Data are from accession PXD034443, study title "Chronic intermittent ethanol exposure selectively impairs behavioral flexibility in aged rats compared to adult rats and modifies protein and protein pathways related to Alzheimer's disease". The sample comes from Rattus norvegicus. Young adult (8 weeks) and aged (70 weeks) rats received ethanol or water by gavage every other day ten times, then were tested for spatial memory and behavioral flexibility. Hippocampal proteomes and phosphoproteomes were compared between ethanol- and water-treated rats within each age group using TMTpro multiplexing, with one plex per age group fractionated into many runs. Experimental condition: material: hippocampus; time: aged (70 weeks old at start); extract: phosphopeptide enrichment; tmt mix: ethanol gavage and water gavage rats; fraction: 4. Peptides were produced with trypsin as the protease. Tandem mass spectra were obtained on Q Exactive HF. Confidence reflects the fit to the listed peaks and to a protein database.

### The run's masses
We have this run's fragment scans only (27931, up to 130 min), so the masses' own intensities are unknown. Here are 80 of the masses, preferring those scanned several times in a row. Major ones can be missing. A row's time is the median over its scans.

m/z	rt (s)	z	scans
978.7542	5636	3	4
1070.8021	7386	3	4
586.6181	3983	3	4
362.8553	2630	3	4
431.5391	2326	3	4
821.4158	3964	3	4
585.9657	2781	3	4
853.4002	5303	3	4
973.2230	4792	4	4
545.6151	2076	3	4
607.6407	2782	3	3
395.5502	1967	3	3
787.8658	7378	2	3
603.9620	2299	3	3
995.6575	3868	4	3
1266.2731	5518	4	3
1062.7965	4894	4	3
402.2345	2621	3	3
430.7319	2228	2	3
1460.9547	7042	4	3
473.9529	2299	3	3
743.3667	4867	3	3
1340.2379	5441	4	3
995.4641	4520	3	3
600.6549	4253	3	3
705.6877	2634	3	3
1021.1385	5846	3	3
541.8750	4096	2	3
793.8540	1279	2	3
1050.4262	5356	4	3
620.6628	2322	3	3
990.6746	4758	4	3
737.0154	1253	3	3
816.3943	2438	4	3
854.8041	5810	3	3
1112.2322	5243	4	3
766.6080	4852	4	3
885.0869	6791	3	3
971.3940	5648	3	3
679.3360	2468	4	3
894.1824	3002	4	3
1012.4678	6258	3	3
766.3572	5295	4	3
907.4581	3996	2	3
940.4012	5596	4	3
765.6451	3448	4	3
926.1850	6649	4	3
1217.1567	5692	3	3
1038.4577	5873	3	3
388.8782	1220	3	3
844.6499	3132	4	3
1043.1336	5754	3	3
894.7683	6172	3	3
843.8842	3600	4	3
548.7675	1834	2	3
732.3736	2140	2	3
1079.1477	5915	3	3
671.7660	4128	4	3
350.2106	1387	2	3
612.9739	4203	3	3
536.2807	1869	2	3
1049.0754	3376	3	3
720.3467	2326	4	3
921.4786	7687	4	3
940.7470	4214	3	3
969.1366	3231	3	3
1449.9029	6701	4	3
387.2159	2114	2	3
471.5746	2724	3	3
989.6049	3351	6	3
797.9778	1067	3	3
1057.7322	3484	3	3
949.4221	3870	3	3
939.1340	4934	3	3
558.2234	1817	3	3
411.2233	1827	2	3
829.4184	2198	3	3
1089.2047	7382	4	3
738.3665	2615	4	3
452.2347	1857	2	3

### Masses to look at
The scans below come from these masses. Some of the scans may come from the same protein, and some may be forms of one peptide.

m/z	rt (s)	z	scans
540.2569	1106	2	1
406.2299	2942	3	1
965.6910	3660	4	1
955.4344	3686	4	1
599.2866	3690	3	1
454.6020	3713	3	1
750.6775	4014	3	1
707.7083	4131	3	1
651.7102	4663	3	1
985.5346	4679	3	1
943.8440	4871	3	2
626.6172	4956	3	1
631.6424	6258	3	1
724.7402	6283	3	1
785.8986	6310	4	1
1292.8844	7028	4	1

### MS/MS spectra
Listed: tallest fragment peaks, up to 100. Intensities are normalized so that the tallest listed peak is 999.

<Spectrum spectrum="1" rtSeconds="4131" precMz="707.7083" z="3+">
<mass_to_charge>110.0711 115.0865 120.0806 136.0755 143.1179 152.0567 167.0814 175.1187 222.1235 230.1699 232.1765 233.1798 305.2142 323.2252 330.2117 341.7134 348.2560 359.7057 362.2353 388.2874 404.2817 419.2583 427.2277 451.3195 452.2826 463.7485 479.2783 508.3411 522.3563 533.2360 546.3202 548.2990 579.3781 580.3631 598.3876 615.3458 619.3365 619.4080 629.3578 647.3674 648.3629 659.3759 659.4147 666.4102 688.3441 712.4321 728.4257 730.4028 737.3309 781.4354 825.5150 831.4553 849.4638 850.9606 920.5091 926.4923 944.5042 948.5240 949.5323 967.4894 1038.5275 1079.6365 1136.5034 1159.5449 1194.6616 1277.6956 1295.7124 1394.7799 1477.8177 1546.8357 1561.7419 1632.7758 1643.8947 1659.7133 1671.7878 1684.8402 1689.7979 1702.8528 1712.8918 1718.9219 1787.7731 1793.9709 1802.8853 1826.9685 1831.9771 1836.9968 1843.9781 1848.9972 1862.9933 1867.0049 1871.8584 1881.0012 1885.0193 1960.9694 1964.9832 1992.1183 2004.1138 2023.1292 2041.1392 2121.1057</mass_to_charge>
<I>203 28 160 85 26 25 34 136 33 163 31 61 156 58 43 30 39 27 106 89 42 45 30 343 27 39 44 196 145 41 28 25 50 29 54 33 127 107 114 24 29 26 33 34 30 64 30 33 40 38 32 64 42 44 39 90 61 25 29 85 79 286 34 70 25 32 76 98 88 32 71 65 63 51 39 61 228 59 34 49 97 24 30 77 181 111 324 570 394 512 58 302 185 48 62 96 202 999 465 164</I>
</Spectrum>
Possible peptides: {"(tmtpro)-GPST(ph)VTDLEETK(tmtpro)R": 0.80, "(tmtpro)-GPSTVT(ph)DLEETK(tmtpro)R": 0.15}
These differ only in where the modification sits.
Source protein: AP-2 complex subunit alpha-2 (Ap2a2, P18484)
Peak labels, taking the likeliest candidate:
175.1187  y1
305.2142  whole tag
362.2353  b1
419.2583  y4^2
546.3202  b3
629.3578  b4-H3PO4
648.3629  y8^2
728.4257  b5-H3PO4
831.4553  y12-H3PO4^2
944.5042  b7-H3PO4
949.5323  y5-NH3
1079.6365  y6
1194.6616  y7
1277.6956  y8-H2O
1295.7124  y8
1394.7799  y9
1477.8177  y10-H3PO4
2121.1057  p

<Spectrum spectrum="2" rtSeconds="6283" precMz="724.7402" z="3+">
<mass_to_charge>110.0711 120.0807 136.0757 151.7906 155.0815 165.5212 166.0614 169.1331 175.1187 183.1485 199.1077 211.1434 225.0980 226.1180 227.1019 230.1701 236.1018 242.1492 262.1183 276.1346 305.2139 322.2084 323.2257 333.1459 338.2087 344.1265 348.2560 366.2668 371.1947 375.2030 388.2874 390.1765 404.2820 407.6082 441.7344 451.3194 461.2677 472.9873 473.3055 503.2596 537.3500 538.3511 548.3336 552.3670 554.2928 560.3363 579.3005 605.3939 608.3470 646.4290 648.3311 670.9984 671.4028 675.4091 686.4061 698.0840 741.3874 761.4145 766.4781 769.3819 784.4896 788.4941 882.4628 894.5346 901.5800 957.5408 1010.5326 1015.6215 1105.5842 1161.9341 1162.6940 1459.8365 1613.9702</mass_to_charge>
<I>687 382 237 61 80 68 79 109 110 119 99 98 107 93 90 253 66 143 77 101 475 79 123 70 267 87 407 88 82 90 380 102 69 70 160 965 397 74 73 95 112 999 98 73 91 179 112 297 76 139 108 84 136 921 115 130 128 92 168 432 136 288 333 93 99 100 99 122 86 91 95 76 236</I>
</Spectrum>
Possible peptides: {"(tmtpro)-SS(ph)PLIQFNLLHSK(tmtpro)": 0.85, "(tmtpro)-S(ph)SPLIQFNLLHSK(tmtpro)": 0.15}
These differ only in where the modification sits.
Source protein: AP-2 complex subunit alpha-2 (Ap2a2, P18484)
Peak labels, taking the likeliest candidate:
110.0711  imm H
120.0807  imm F
183.1485  internal-PL-CO
211.1434  internal-PL
225.0980  internal-HS
242.1492  internal-IQ
262.1183  internal-FN
276.1346  internal-QF
305.2139  whole tag
338.2087  y3^2
375.2030  internal-FNL
390.1765  internal-QFN
451.3194  y1
461.2677  b2-H3PO4
503.2596  internal-IQFN
538.3511  y2
671.4028  b4-H3PO4
675.4091  y3
741.3874  a4
769.3819  b4
784.4896  b5-H3PO4
788.4941  y4
882.4628  b5
901.5800  y5
1010.5326  b6
1015.6215  y6
1162.6940  y7
1613.9702  y11

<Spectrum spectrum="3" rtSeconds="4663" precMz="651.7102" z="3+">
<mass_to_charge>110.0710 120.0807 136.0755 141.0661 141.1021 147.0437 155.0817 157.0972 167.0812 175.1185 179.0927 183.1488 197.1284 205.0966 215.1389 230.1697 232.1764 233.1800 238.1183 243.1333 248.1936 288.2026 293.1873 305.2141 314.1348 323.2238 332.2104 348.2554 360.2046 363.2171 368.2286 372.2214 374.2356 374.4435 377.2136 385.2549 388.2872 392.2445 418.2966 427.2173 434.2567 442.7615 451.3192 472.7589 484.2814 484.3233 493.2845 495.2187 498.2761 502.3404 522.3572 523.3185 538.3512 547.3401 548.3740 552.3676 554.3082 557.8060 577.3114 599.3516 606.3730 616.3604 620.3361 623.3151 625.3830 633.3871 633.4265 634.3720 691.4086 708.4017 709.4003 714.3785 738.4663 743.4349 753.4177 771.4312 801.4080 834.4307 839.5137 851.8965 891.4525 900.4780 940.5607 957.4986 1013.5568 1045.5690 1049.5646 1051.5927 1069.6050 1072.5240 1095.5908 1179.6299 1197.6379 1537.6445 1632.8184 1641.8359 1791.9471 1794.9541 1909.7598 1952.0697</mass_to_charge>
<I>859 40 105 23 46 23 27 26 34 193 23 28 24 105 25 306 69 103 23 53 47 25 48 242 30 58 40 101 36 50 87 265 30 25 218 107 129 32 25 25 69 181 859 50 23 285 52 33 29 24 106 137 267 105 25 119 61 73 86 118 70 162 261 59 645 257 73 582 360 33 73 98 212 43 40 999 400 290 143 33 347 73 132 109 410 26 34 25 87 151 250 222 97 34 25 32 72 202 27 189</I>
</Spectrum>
Possible peptides: {"(tmtpro)-ELSHLETTISSK(tmtpro)": 0.99}
Source protein: Tyrosine-protein phosphatase non-receptor type substrate 1 (Sirpa, P97710)
Peak labels:
110.0710  imm H
197.1284  internal-TI-H2O
215.1389  internal-TI
243.1333  internal-LE
305.2141  whole tag
377.2136  b4-H2O^2
434.2567  b1
442.7615  b5^2
451.3192  y1
498.2761  b6-H2O^2
538.3512  y2
547.3401  b2
557.8060  b7^2
606.3730  a3
616.3604  b3-H2O
625.3830  y3
634.3720  b3
738.4663  y4
743.4349  a4
753.4177  b4-H2O
771.4312  b4
839.5137  y5
940.5607  y6
1013.5568  b6
1051.5927  y7-H2O
1069.6050  y7
1197.6379  b8-H2O

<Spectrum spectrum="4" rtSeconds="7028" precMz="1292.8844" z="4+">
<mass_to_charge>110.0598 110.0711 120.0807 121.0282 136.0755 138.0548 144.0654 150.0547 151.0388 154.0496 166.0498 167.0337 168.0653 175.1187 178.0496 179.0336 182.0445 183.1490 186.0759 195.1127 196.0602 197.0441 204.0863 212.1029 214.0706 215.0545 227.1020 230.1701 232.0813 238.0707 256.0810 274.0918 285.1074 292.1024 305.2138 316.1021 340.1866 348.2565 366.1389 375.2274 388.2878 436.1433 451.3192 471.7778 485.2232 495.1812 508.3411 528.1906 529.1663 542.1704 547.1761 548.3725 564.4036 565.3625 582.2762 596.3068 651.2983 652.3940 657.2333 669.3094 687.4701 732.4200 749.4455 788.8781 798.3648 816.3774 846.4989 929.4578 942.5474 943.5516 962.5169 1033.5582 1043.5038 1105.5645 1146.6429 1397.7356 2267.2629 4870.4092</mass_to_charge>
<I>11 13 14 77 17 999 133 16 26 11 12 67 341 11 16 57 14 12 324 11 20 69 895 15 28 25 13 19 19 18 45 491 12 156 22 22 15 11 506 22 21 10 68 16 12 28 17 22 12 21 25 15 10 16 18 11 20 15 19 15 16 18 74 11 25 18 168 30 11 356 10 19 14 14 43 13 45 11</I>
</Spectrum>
Possible peptides: no reliable match

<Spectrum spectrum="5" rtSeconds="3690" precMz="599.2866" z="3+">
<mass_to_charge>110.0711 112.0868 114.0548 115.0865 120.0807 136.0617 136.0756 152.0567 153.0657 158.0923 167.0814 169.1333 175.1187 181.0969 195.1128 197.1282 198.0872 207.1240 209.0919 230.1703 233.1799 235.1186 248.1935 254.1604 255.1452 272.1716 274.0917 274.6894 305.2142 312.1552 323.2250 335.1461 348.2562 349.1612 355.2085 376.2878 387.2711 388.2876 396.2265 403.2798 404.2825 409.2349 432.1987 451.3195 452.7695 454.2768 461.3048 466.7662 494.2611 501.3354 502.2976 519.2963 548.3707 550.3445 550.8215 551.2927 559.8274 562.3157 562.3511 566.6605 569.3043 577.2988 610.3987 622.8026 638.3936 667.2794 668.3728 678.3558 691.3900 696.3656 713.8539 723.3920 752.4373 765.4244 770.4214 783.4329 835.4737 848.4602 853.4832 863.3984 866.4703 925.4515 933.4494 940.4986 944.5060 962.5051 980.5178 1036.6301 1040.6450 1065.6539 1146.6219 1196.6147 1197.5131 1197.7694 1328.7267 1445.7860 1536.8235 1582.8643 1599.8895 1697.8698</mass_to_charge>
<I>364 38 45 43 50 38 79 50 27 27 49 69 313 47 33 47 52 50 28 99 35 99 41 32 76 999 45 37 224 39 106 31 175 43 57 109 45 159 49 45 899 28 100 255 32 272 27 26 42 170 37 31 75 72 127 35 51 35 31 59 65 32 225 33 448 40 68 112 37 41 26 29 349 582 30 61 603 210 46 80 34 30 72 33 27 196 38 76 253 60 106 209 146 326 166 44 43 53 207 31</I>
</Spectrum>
Possible peptides: {"(tmtpro)-VPHNT(ph)PVDVT(ph)PR": 0.99}
Source protein: Next to BRCA1 gene 1 protein (Nbr1, Q501R9)
Peak labels:
110.0711  imm H
112.0868  imm R-NH3
158.0923  y1-NH3
169.1333  internal-PV-CO
175.1187  y1
197.1282  internal-PV
207.1240  internal-PH-CO
235.1186  internal-PH
254.1604  y2-H2O
255.1452  y2-NH3
272.1716  y2
305.2142  whole tag
312.1552  internal-PVD
349.1612  internal-PHN
355.2085  y3-H3PO4
376.2878  a1
404.2825  b1
454.2768  y4-H3PO4
466.7662  b6-H3PO4^2
501.3354  b2
569.3043  y5-H3PO4
610.3987  a3
622.8026  b8^2
638.3936  b3
667.2794  y5
668.3728  y6-H3PO4
713.8539  b10-H3PO4^2
752.4373  b4
765.4244  y7-H3PO4
835.4737  b5-H3PO4
863.3984  y7
933.4494  b5
1146.6219  b8-H3PO4

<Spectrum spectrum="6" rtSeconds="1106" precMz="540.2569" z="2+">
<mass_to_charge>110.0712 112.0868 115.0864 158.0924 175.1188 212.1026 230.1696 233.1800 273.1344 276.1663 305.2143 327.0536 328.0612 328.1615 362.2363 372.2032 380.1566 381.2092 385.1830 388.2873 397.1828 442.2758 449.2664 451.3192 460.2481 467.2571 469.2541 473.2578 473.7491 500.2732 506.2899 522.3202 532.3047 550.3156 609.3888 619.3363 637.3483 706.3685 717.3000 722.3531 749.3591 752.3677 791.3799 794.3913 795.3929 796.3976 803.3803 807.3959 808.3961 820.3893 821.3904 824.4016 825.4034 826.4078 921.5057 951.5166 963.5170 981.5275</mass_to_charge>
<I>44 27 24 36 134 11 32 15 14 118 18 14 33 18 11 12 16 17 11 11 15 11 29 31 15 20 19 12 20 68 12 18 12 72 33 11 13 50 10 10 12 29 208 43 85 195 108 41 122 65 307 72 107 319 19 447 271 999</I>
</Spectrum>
Possible peptides: {"(tmtpro)-GSTSS(ph)TR": 0.80, "(tmtpro)-GSTS(ph)STR": 0.05}
These differ only in where the modification sits.
Source protein: Tyrosine-protein phosphatase non-receptor type substrate 1 (Sirpa, P97710)
Peak labels, taking the likeliest candidate:
112.0868  imm R-NH3
158.0924  y1-NH3
175.1188  y1
276.1663  y2
305.2143  whole tag
362.2363  b1
449.2664  b2
522.3202  a3
532.3047  b3-H2O
550.3156  b3
619.3363  b4-H2O
637.3483  b4
706.3685  b5-H3PO4

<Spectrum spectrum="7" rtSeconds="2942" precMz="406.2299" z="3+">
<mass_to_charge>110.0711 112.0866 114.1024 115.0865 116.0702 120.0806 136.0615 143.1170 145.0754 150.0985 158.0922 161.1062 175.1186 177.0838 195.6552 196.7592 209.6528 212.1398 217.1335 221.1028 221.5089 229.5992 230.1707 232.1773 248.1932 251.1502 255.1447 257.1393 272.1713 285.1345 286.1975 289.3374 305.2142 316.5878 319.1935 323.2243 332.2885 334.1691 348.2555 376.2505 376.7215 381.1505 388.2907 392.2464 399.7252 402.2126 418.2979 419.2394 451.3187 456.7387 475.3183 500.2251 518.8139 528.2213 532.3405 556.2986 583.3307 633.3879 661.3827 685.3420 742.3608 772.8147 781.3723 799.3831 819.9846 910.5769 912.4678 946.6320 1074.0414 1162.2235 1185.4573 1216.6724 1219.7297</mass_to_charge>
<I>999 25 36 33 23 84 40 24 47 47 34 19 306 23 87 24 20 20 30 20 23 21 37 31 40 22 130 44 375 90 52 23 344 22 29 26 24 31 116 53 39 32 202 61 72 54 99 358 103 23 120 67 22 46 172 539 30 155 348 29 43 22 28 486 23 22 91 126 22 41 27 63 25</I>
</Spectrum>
Possible peptides: {"(tmtpro)-IGGEHFPR": 0.99}
Source protein: Tyrosine-protein phosphatase non-receptor type substrate 1 (Sirpa, P97710)
Peak labels:
110.0711  imm H
112.0866  imm R-NH3
120.0806  imm F
158.0922  y1-NH3
175.1186  y1
255.1447  y2-NH3
257.1393  internal-HF-CO
272.1713  y2
285.1345  internal-HF
305.2142  whole tag
334.1691  y5-H2O^2
381.1505  internal-GGEH
399.7252  b5^2
402.2126  y3-NH3
418.2979  b1
419.2394  y3
475.3183  b2
532.3405  b3
556.2986  y4
633.3879  a4
661.3827  b4
685.3420  y5
742.3608  y6
781.3723  y7-H2O
799.3831  y7
1216.6724  p

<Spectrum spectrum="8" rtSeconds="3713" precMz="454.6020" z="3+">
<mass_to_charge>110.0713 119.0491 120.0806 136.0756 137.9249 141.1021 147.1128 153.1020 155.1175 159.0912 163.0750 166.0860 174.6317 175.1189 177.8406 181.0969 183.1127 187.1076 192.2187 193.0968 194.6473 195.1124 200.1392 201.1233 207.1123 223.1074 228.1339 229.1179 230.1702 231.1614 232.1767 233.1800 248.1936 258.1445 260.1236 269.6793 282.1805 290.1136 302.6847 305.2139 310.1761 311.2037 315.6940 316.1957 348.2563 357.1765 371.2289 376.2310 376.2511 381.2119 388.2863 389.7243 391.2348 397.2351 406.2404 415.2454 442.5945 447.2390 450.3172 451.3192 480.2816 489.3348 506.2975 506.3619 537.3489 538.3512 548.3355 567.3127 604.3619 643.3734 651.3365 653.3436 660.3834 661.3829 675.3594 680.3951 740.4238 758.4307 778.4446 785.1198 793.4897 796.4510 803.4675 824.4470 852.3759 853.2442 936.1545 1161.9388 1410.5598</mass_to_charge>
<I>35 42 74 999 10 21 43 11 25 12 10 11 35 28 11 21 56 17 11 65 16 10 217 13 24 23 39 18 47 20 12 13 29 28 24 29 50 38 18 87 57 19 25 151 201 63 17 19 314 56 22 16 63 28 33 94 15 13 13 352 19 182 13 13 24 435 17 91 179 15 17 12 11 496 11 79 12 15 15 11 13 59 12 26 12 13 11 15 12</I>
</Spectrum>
Possible peptides: {"(tmtpro)-ALDGYSK(tmtpro)": 0.99}
Source protein: AP-2 complex subunit alpha-2 (Ap2a2, P18484)
Peak labels:
136.0756  imm Y
201.1233  internal-LD-CO
229.1179  internal-LD
269.6793  y2^2
305.2139  whole tag
348.2563  a1
376.2511  b1
451.3192  y1
489.3348  b2
538.3512  y2
604.3619  b3
643.3734  b4-H2O
661.3829  b4
740.4238  y4-H2O
758.4307  y4
796.4510  a5
824.4470  b5

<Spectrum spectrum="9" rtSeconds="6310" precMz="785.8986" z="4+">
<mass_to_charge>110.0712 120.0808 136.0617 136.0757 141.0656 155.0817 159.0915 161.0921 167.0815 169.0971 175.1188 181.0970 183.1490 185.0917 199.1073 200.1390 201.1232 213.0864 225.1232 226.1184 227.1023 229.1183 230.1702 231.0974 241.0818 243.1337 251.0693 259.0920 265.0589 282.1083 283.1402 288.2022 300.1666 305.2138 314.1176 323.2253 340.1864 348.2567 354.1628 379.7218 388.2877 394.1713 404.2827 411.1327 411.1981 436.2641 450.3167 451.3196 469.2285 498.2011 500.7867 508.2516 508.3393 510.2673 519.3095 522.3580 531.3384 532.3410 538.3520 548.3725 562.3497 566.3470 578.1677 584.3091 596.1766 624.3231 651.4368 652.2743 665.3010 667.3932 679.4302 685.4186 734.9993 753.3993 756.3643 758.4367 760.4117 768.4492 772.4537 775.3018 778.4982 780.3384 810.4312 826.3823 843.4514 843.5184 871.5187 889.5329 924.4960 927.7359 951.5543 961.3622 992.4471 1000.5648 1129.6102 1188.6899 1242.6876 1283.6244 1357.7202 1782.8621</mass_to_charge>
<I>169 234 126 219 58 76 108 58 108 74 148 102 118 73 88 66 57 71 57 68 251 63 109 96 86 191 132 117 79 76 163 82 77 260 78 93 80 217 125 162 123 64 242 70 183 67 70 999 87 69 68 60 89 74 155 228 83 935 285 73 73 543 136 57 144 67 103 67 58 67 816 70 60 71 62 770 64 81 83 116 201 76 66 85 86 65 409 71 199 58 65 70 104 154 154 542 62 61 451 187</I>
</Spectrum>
Possible peptides: {"(tmtpro)-VQPEIEELDPS(ph)PSM(ox)PGQQVLDK(tmtpro)": 0.90, "(tmtpro)-VQPEIEELDPSPS(ph)M(ox)PGQQVLDK(tmtpro)": 0.05}
These differ only in where the modification sits.
Source protein: Synaptotagmin-5 (Syt5, P47861)
Peak labels, taking the likeliest candidate:
155.0817  internal-PG
167.0815  internal-PS-H2O
185.0917  internal-PS
199.1073  internal-PE-CO
201.1232  internal-LD-CO
213.0864  internal-DP
225.1232  internal-EI-H2O
226.1184  internal-QP
227.1023  internal-PE
229.1183  internal-LD
231.0974  internal-EE-CO
241.0818  internal-EE-H2O
243.1337  internal-EI
259.0920  internal-EE
265.0589  internal-PS(ph)
283.1402  internal-PGQ
305.2138  whole tag
340.1864  internal-PEI
404.2827  b1
411.1981  internal-PGQQ
451.3196  y1
469.2285  internal-PEIE
510.2673  internal-PGQQV
532.3410  b2
566.3470  y2
596.1766  internal-PS(ph)PSM(ox)
679.4302  y3
758.4367  b4
760.4117  y11^2
778.4982  y4
843.4514  y13-H3PO4^2
871.5187  b5
889.5329  y5-NH3
1000.5648  b6
1129.6102  b7
1188.6899  y8
1242.6876  b8
1357.7202  b9

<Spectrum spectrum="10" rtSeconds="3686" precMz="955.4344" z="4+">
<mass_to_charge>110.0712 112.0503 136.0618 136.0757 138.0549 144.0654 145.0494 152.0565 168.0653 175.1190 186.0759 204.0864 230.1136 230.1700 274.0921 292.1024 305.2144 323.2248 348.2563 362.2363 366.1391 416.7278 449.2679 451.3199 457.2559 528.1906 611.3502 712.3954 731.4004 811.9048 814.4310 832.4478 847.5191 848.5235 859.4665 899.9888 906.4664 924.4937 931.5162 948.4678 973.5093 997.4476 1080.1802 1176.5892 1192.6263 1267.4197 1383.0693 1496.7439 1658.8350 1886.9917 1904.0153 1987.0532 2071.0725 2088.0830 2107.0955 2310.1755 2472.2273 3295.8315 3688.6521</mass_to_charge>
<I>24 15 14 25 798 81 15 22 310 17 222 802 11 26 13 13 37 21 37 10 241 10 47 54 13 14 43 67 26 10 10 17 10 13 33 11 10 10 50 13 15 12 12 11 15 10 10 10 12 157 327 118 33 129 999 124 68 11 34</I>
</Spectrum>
Possible peptides: {"(tmtpro)-GSPGQTVN(HexNAc4Hex5NeuAc1)FTC(cam)K(tmtpro) with an M+1 precursor": 0.90}
Source protein: Tyrosine-protein phosphatase non-receptor type substrate 1 (Sirpa, P97710)
Peak labels:
138.0549  HexNAc fragment oxonium
144.0654  HexNAc fragment oxonium
168.0653  HexNAc-2H2O oxonium
186.0759  HexNAc-H2O oxonium
204.0864  HexNAc oxonium
230.1136  internal-QT
274.0921  NeuAc-H2O oxonium
292.1024  NeuAc oxonium
305.2144  whole tag
362.2363  b1
366.1391  HexHexNAc oxonium
449.2679  b2
451.3199  y1
528.1906  Hex2HexNAc oxonium
611.3502  y2
712.3954  y3
731.4004  b5
814.4310  b6-H2O
832.4478  b6
859.4665  y4
931.5162  b7
973.5093  y5
1192.6263  b9
1904.0153  Y0
2107.0955  Y1
2310.1755  Y2
2472.2273  Y3

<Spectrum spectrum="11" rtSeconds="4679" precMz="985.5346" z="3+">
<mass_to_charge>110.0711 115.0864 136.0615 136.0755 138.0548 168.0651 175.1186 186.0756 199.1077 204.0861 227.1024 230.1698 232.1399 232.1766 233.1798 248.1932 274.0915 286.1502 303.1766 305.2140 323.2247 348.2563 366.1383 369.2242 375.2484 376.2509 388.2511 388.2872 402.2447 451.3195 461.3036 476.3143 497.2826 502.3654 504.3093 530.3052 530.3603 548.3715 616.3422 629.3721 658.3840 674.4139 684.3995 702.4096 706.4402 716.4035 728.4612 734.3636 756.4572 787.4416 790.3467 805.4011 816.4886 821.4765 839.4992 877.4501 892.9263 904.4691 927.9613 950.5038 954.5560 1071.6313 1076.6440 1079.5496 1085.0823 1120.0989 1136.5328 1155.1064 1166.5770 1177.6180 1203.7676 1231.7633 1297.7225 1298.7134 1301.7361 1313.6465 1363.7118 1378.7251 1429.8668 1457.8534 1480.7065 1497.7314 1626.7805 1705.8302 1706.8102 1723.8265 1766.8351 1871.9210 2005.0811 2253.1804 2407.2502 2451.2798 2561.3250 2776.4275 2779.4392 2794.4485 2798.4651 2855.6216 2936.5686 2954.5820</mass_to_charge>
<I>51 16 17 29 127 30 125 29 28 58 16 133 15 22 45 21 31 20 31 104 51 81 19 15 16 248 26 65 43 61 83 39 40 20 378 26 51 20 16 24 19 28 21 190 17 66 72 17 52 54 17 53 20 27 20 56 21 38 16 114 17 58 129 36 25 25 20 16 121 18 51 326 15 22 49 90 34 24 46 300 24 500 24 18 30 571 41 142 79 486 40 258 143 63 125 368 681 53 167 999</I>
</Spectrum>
Possible peptides: {"(tmtpro)-AQPTPK(tmtpro)PEPSFSEYASVQVQR": 0.99}
Source protein: Tyrosine-protein phosphatase non-receptor type substrate 1 (Sirpa, P97710)
Peak labels:
136.0755  imm Y
175.1186  y1
199.1077  internal-PT
227.1024  internal-PE
286.1502  y2-NH3
303.1766  y2
305.2140  whole tag
348.2563  a1
376.2509  b1
402.2447  y3
476.3143  a2
502.3654  internal-PK(tmtpro)-CO
504.3093  b2
530.3052  y4
530.3603  internal-PK(tmtpro)
629.3721  y5
674.4139  a4
684.3995  b4-H2O
702.4096  b4
716.4035  y6
728.4612  internal-PTPK(tmtpro)
756.4572  internal-PK(tmtpro)PE
787.4416  y7
821.4765  b10^2
950.5038  y8
954.5560  internal-PTPK(tmtpro)PE
1079.5496  y9
1120.0989  b15^2
1155.1064  b16-NH3^2
1166.5770  y10
1177.6180  y18^2
1203.7676  a6
1231.7633  b6
1313.6465  y11
1429.8668  a8
1457.8534  b8
1480.7065  y13-NH3
1497.7314  y13
1626.7805  y14
1705.8302  y15-H2O
1706.8102  y15-NH3
1723.8265  y15
2005.0811  b13
2253.1804  y17
2451.2798  y19
2561.3250  y20-H2O
2954.5820  p

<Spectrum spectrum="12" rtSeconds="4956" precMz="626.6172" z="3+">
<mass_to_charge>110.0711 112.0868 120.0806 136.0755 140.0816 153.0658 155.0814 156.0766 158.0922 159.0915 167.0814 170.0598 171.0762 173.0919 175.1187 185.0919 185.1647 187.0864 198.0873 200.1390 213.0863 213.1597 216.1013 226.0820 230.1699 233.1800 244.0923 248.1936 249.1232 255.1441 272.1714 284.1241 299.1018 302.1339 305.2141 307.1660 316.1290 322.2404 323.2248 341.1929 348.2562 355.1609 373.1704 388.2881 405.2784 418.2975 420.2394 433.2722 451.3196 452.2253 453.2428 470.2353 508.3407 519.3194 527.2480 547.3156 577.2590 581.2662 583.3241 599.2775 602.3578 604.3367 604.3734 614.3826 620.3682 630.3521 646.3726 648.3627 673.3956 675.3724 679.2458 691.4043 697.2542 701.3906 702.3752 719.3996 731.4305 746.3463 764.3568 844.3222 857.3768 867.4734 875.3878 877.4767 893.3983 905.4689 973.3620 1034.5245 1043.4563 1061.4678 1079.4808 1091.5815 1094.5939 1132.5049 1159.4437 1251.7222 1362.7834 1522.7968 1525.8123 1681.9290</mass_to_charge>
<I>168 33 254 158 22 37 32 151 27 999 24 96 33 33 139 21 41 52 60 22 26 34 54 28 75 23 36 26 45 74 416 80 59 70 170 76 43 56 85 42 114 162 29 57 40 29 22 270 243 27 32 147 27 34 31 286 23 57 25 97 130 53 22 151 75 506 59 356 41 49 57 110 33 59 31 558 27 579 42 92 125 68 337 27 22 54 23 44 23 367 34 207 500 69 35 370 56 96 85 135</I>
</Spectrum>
Possible peptides: {"(tmtpro)-QNTAWEFEES(ph)PR": 0.99}
Source protein: Trinucleotide repeat containing adaptor 6C (Tnrc6c, D3ZRA6)
Peak labels:
112.0868  imm R-NH3
120.0806  imm F
155.0814  internal-TA-H2O
158.0922  y1-NH3
159.0915  imm W
173.0919  internal-TA
175.1187  y1
255.1441  y2-NH3
272.1714  y2
305.2141  whole tag
316.1290  internal-WE
341.1929  y3-H3PO4
405.2784  a1
433.2722  b1
470.2353  y4-H3PO4
519.3194  a2
547.3156  b2
599.2775  y5-H3PO4
620.3682  a3
630.3521  b3-H2O
648.3627  b3
679.2458  y5-H2O
691.4043  a4
697.2542  y5
701.3906  b4-H2O
702.3752  b4-NH3
719.3996  b4
746.3463  y6-H3PO4
844.3222  y6
875.3878  y7-H3PO4
973.3620  y7
1034.5245  b6
1061.4678  y8-H3PO4
1132.5049  y9-H3PO4
1159.4437  y8

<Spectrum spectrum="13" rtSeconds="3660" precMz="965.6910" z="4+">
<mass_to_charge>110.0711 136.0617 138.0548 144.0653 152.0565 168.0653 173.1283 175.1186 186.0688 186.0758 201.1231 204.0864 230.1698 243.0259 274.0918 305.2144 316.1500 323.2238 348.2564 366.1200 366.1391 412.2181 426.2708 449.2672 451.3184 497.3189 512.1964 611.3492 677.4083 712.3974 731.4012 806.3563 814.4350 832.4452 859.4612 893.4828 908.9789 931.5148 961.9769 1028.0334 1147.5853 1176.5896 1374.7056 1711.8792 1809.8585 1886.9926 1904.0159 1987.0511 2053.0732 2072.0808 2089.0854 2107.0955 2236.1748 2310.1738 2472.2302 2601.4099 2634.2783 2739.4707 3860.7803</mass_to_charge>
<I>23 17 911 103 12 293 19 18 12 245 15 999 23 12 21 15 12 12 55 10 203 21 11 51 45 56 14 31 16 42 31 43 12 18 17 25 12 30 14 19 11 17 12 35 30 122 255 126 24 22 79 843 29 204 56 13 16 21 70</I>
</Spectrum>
Possible peptides: {"(tmtpro)-GSPGQTVNFTC(cam)K(tmtpro), glycosylated (about 1956 Da of glycan, composition uncertain)": 0.90}
Source protein: Tyrosine-protein phosphatase non-receptor type substrate 1 (Sirpa, P97710)
Peak labels:
138.0548  HexNAc fragment oxonium
144.0653  HexNAc fragment oxonium
168.0653  HexNAc-2H2O oxonium
173.1283  internal-TV-CO
186.0758  HexNAc-H2O oxonium
201.1231  internal-TV
204.0864  HexNAc oxonium
305.2144  whole tag
366.1391  HexHexNAc oxonium
449.2672  b2
451.3184  y1
512.1964  HexHexNAcFuc oxonium
611.3492  y2
712.3974  y3
731.4012  b5
814.4350  b6-H2O
832.4452  b6
859.4612  y4
931.5148  b7
1904.0159  Y0
2107.0955  Y1
2310.1738  Y2
2472.2302  Y3
2634.2783  Y4

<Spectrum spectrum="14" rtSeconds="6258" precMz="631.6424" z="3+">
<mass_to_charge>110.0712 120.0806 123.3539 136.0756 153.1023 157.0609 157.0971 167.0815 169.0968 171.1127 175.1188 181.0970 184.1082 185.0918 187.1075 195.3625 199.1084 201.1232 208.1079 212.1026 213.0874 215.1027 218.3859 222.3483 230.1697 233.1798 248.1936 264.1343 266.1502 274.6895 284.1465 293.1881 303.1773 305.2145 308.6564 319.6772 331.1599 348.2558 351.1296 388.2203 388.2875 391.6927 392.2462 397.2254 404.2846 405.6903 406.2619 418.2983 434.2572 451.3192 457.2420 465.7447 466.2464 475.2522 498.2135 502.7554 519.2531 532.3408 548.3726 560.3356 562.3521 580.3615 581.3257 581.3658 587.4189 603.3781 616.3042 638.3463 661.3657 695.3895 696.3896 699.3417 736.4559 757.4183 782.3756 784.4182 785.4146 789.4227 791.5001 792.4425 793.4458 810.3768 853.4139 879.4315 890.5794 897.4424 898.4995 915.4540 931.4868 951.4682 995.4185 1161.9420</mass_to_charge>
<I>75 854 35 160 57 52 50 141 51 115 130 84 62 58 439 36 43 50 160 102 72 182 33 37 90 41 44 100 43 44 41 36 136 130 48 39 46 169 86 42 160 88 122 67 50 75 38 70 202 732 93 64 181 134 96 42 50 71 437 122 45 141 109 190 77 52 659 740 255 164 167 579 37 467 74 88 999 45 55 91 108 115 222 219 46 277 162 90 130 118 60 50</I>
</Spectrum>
Possible peptides: {"(tmtpro)-EFGFLPTT(ph)PSEQR": 0.98}
Source protein: Syntaxin-7 (Stx7, O70257)
Peak labels:
120.0806  imm F
175.1188  y1
303.1773  y2
305.2145  whole tag
308.6564  y5^2
406.2619  a1
434.2572  b1
498.2135  y8^2
519.2531  y4
581.3257  b2
616.3042  y5
638.3463  b3
699.3417  y6-H3PO4
757.4183  a4
785.4146  b4
897.4424  y8-H3PO4
898.4995  b5
995.4185  y8

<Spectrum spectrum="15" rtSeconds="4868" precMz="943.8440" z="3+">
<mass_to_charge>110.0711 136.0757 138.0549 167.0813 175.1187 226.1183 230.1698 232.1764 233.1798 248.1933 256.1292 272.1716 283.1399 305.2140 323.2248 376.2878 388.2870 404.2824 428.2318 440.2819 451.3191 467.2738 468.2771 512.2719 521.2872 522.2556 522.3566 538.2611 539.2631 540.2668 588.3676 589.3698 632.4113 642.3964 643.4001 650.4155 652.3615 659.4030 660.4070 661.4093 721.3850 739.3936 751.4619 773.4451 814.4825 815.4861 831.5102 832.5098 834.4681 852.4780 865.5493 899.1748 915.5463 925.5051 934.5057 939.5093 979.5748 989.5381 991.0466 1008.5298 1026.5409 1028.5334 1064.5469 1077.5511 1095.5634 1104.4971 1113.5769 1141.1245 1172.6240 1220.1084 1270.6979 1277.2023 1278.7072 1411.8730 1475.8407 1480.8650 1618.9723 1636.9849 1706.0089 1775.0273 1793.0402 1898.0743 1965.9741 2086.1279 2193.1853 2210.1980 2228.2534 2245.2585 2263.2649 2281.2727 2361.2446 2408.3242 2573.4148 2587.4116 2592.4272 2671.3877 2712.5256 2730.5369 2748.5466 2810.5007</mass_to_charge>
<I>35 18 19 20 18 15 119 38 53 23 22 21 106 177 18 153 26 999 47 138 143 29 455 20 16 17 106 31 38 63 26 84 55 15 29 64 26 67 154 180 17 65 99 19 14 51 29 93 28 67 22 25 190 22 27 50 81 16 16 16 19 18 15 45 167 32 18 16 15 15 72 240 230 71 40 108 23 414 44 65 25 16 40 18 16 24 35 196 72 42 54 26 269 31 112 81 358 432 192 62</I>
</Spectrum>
Possible peptides: {"(tmtpro)-YPSSISSS(ph)PQK(tmtpro)DLTQAK(tmtpro)": 0.98}
Source protein: Ubiquitin associated protein 2-like (Ubap2l, A0A8I5ZUK2)
Peak labels:
136.0757  imm Y
305.2140  whole tag
440.2819  a1
451.3191  y1
468.2771  b1
522.3566  y2
650.4155  y3
652.3615  b3
721.3850  b4-H2O
739.3936  b4
751.4619  y4
773.4451  internal-PQK(tmtpro)D
834.4681  b5-H2O
852.4780  b5
934.5057  b12-H3PO4^2
939.5093  b6
979.5748  y6
991.0466  b13-H3PO4^2
1008.5298  b7-H2O
1026.5409  b7
1095.5634  b8-H3PO4
1141.1245  b16-H3PO4^2
1172.6240  y16-H2O^2
1411.8730  y7
1618.9723  y9-H2O
1636.9849  y9
1706.0089  y10-H3PO4
1793.0402  y11-H3PO4
1965.9741  b12
2210.1980  b15-H3PO4

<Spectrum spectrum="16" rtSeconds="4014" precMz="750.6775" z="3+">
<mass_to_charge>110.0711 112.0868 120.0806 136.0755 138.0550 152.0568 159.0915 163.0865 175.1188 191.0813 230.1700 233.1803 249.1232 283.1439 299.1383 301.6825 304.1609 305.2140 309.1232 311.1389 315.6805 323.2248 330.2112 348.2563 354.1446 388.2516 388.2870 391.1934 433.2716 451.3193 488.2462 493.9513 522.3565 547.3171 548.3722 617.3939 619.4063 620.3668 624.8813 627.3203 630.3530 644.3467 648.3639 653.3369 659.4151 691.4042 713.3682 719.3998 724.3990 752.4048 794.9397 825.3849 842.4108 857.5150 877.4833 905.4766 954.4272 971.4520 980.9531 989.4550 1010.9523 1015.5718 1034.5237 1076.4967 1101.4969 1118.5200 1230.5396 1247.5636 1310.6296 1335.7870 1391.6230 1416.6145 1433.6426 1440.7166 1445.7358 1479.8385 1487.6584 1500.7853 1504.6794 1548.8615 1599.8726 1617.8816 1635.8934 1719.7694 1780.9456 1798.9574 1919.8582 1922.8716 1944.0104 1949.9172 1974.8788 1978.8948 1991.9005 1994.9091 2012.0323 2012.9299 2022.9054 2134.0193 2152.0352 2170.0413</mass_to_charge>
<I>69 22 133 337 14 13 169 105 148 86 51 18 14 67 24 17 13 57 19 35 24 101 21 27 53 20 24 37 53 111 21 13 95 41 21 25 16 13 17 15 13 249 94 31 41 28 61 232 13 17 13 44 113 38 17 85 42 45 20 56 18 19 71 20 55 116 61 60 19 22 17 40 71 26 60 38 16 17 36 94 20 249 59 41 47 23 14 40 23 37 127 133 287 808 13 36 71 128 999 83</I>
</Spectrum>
Against scan 12, this peptide measures about 372.18 Da heavier. Shared peaks include that scan's b1, b2, b3, b4, b6 and y1. Shifted by that mass: scan 12's y2 to 644.3467 (y5 here).
Possible peptides: {"(tmtpro)-QNTAWEFEES(ph)PRSER": 0.99}
Source protein: Trinucleotide repeat containing adaptor 6C (Tnrc6c, D3ZRA6)
Peak labels:
112.0868  imm R-NH3
120.0806  imm F
159.0915  imm W
175.1188  y1
304.1609  y2
305.2140  whole tag
391.1934  y3
433.2716  b1
547.3171  b2
620.3668  a3
627.3203  y5-NH3
630.3530  b3-H2O
644.3467  y5
648.3639  b3
691.4042  a4
713.3682  y6-H3PO4
719.3998  b4
842.4108  y7-H3PO4
877.4833  a5
905.4766  b5
971.4520  y8-H3PO4
989.4550  b14-H3PO4^2
1034.5237  b6
1118.5200  y9-H3PO4
1247.5636  y10-H3PO4
1310.6296  b8
1433.6426  y11-H3PO4
1504.6794  y12-H3PO4
1719.7694  y14-H3PO4

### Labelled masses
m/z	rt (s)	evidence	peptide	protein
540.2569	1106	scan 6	(tmtpro)-GSTSS(ph)TR (site uncertain)	Sirpa
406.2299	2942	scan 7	(tmtpro)-IGGEHFPR	Sirpa
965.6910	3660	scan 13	(tmtpro)-GSPGQTVNFTC(cam)K(tmtpro) carrying about 1956 Da of N-glycan of unsettled composition	Sirpa
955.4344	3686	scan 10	(tmtpro)-GSPGQTVN(HexNAc4Hex5NeuAc1)FTC(cam)K(tmtpro) with an M+1 precursor	Sirpa
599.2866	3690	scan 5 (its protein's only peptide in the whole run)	(tmtpro)-VPHNT(ph)PVDVT(ph)PR	Nbr1 (rests on one peptide)
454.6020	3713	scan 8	(tmtpro)-ALDGYSK(tmtpro)	Ap2a2
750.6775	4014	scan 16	(tmtpro)-QNTAWEFEES(ph)PRSER	Tnrc6c
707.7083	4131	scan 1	(tmtpro)-GPST(ph)VTDLEETK(tmtpro)R (site uncertain)	Ap2a2
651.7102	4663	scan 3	(tmtpro)-ELSHLETTISSK(tmtpro)	Sirpa
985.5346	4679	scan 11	(tmtpro)-AQPTPK(tmtpro)PEPSFSEYASVQVQR	Sirpa
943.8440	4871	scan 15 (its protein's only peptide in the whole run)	(tmtpro)-YPSSISSS(ph)PQK(tmtpro)DLTQAK(tmtpro)	Ubap2l (rests on one peptide)
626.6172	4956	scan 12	(tmtpro)-QNTAWEFEES(ph)PR	Tnrc6c
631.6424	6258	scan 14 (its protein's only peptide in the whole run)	(tmtpro)-EFGFLPTT(ph)PSEQR	Stx7 (rests on one peptide)
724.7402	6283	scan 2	(tmtpro)-SS(ph)PLIQFNLLHSK(tmtpro) (site uncertain)	Ap2a2
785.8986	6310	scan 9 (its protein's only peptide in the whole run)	(tmtpro)-VQPEIEELDPS(ph)PSM(ox)PGQQVLDK(tmtpro) (site uncertain)	Syt5 (rests on one peptide)
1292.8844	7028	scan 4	not assigned	-

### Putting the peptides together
- Scans 1, 2 and 8: 3 peptides of AP-2 complex subunit alpha-2 (Ap2a2, P18484). These scans cover residues 49-55, 516-528 and 620-632 of its 938 residues.
- Scans 3, 6, 7, 10, 11 and 13: 5 peptides of Tyrosine-protein phosphatase non-receptor type substrate 1 (Sirpa, P97710). These scans cover residues 83-90, 162-173, 192-203, 405-411 and 488-508 of its 509 residues.
- Scans 12 and 16: 2 peptides of Trinucleotide repeat containing adaptor 6C (Tnrc6c, D3ZRA6). These scans cover residues 705-719 of its 1931 residues.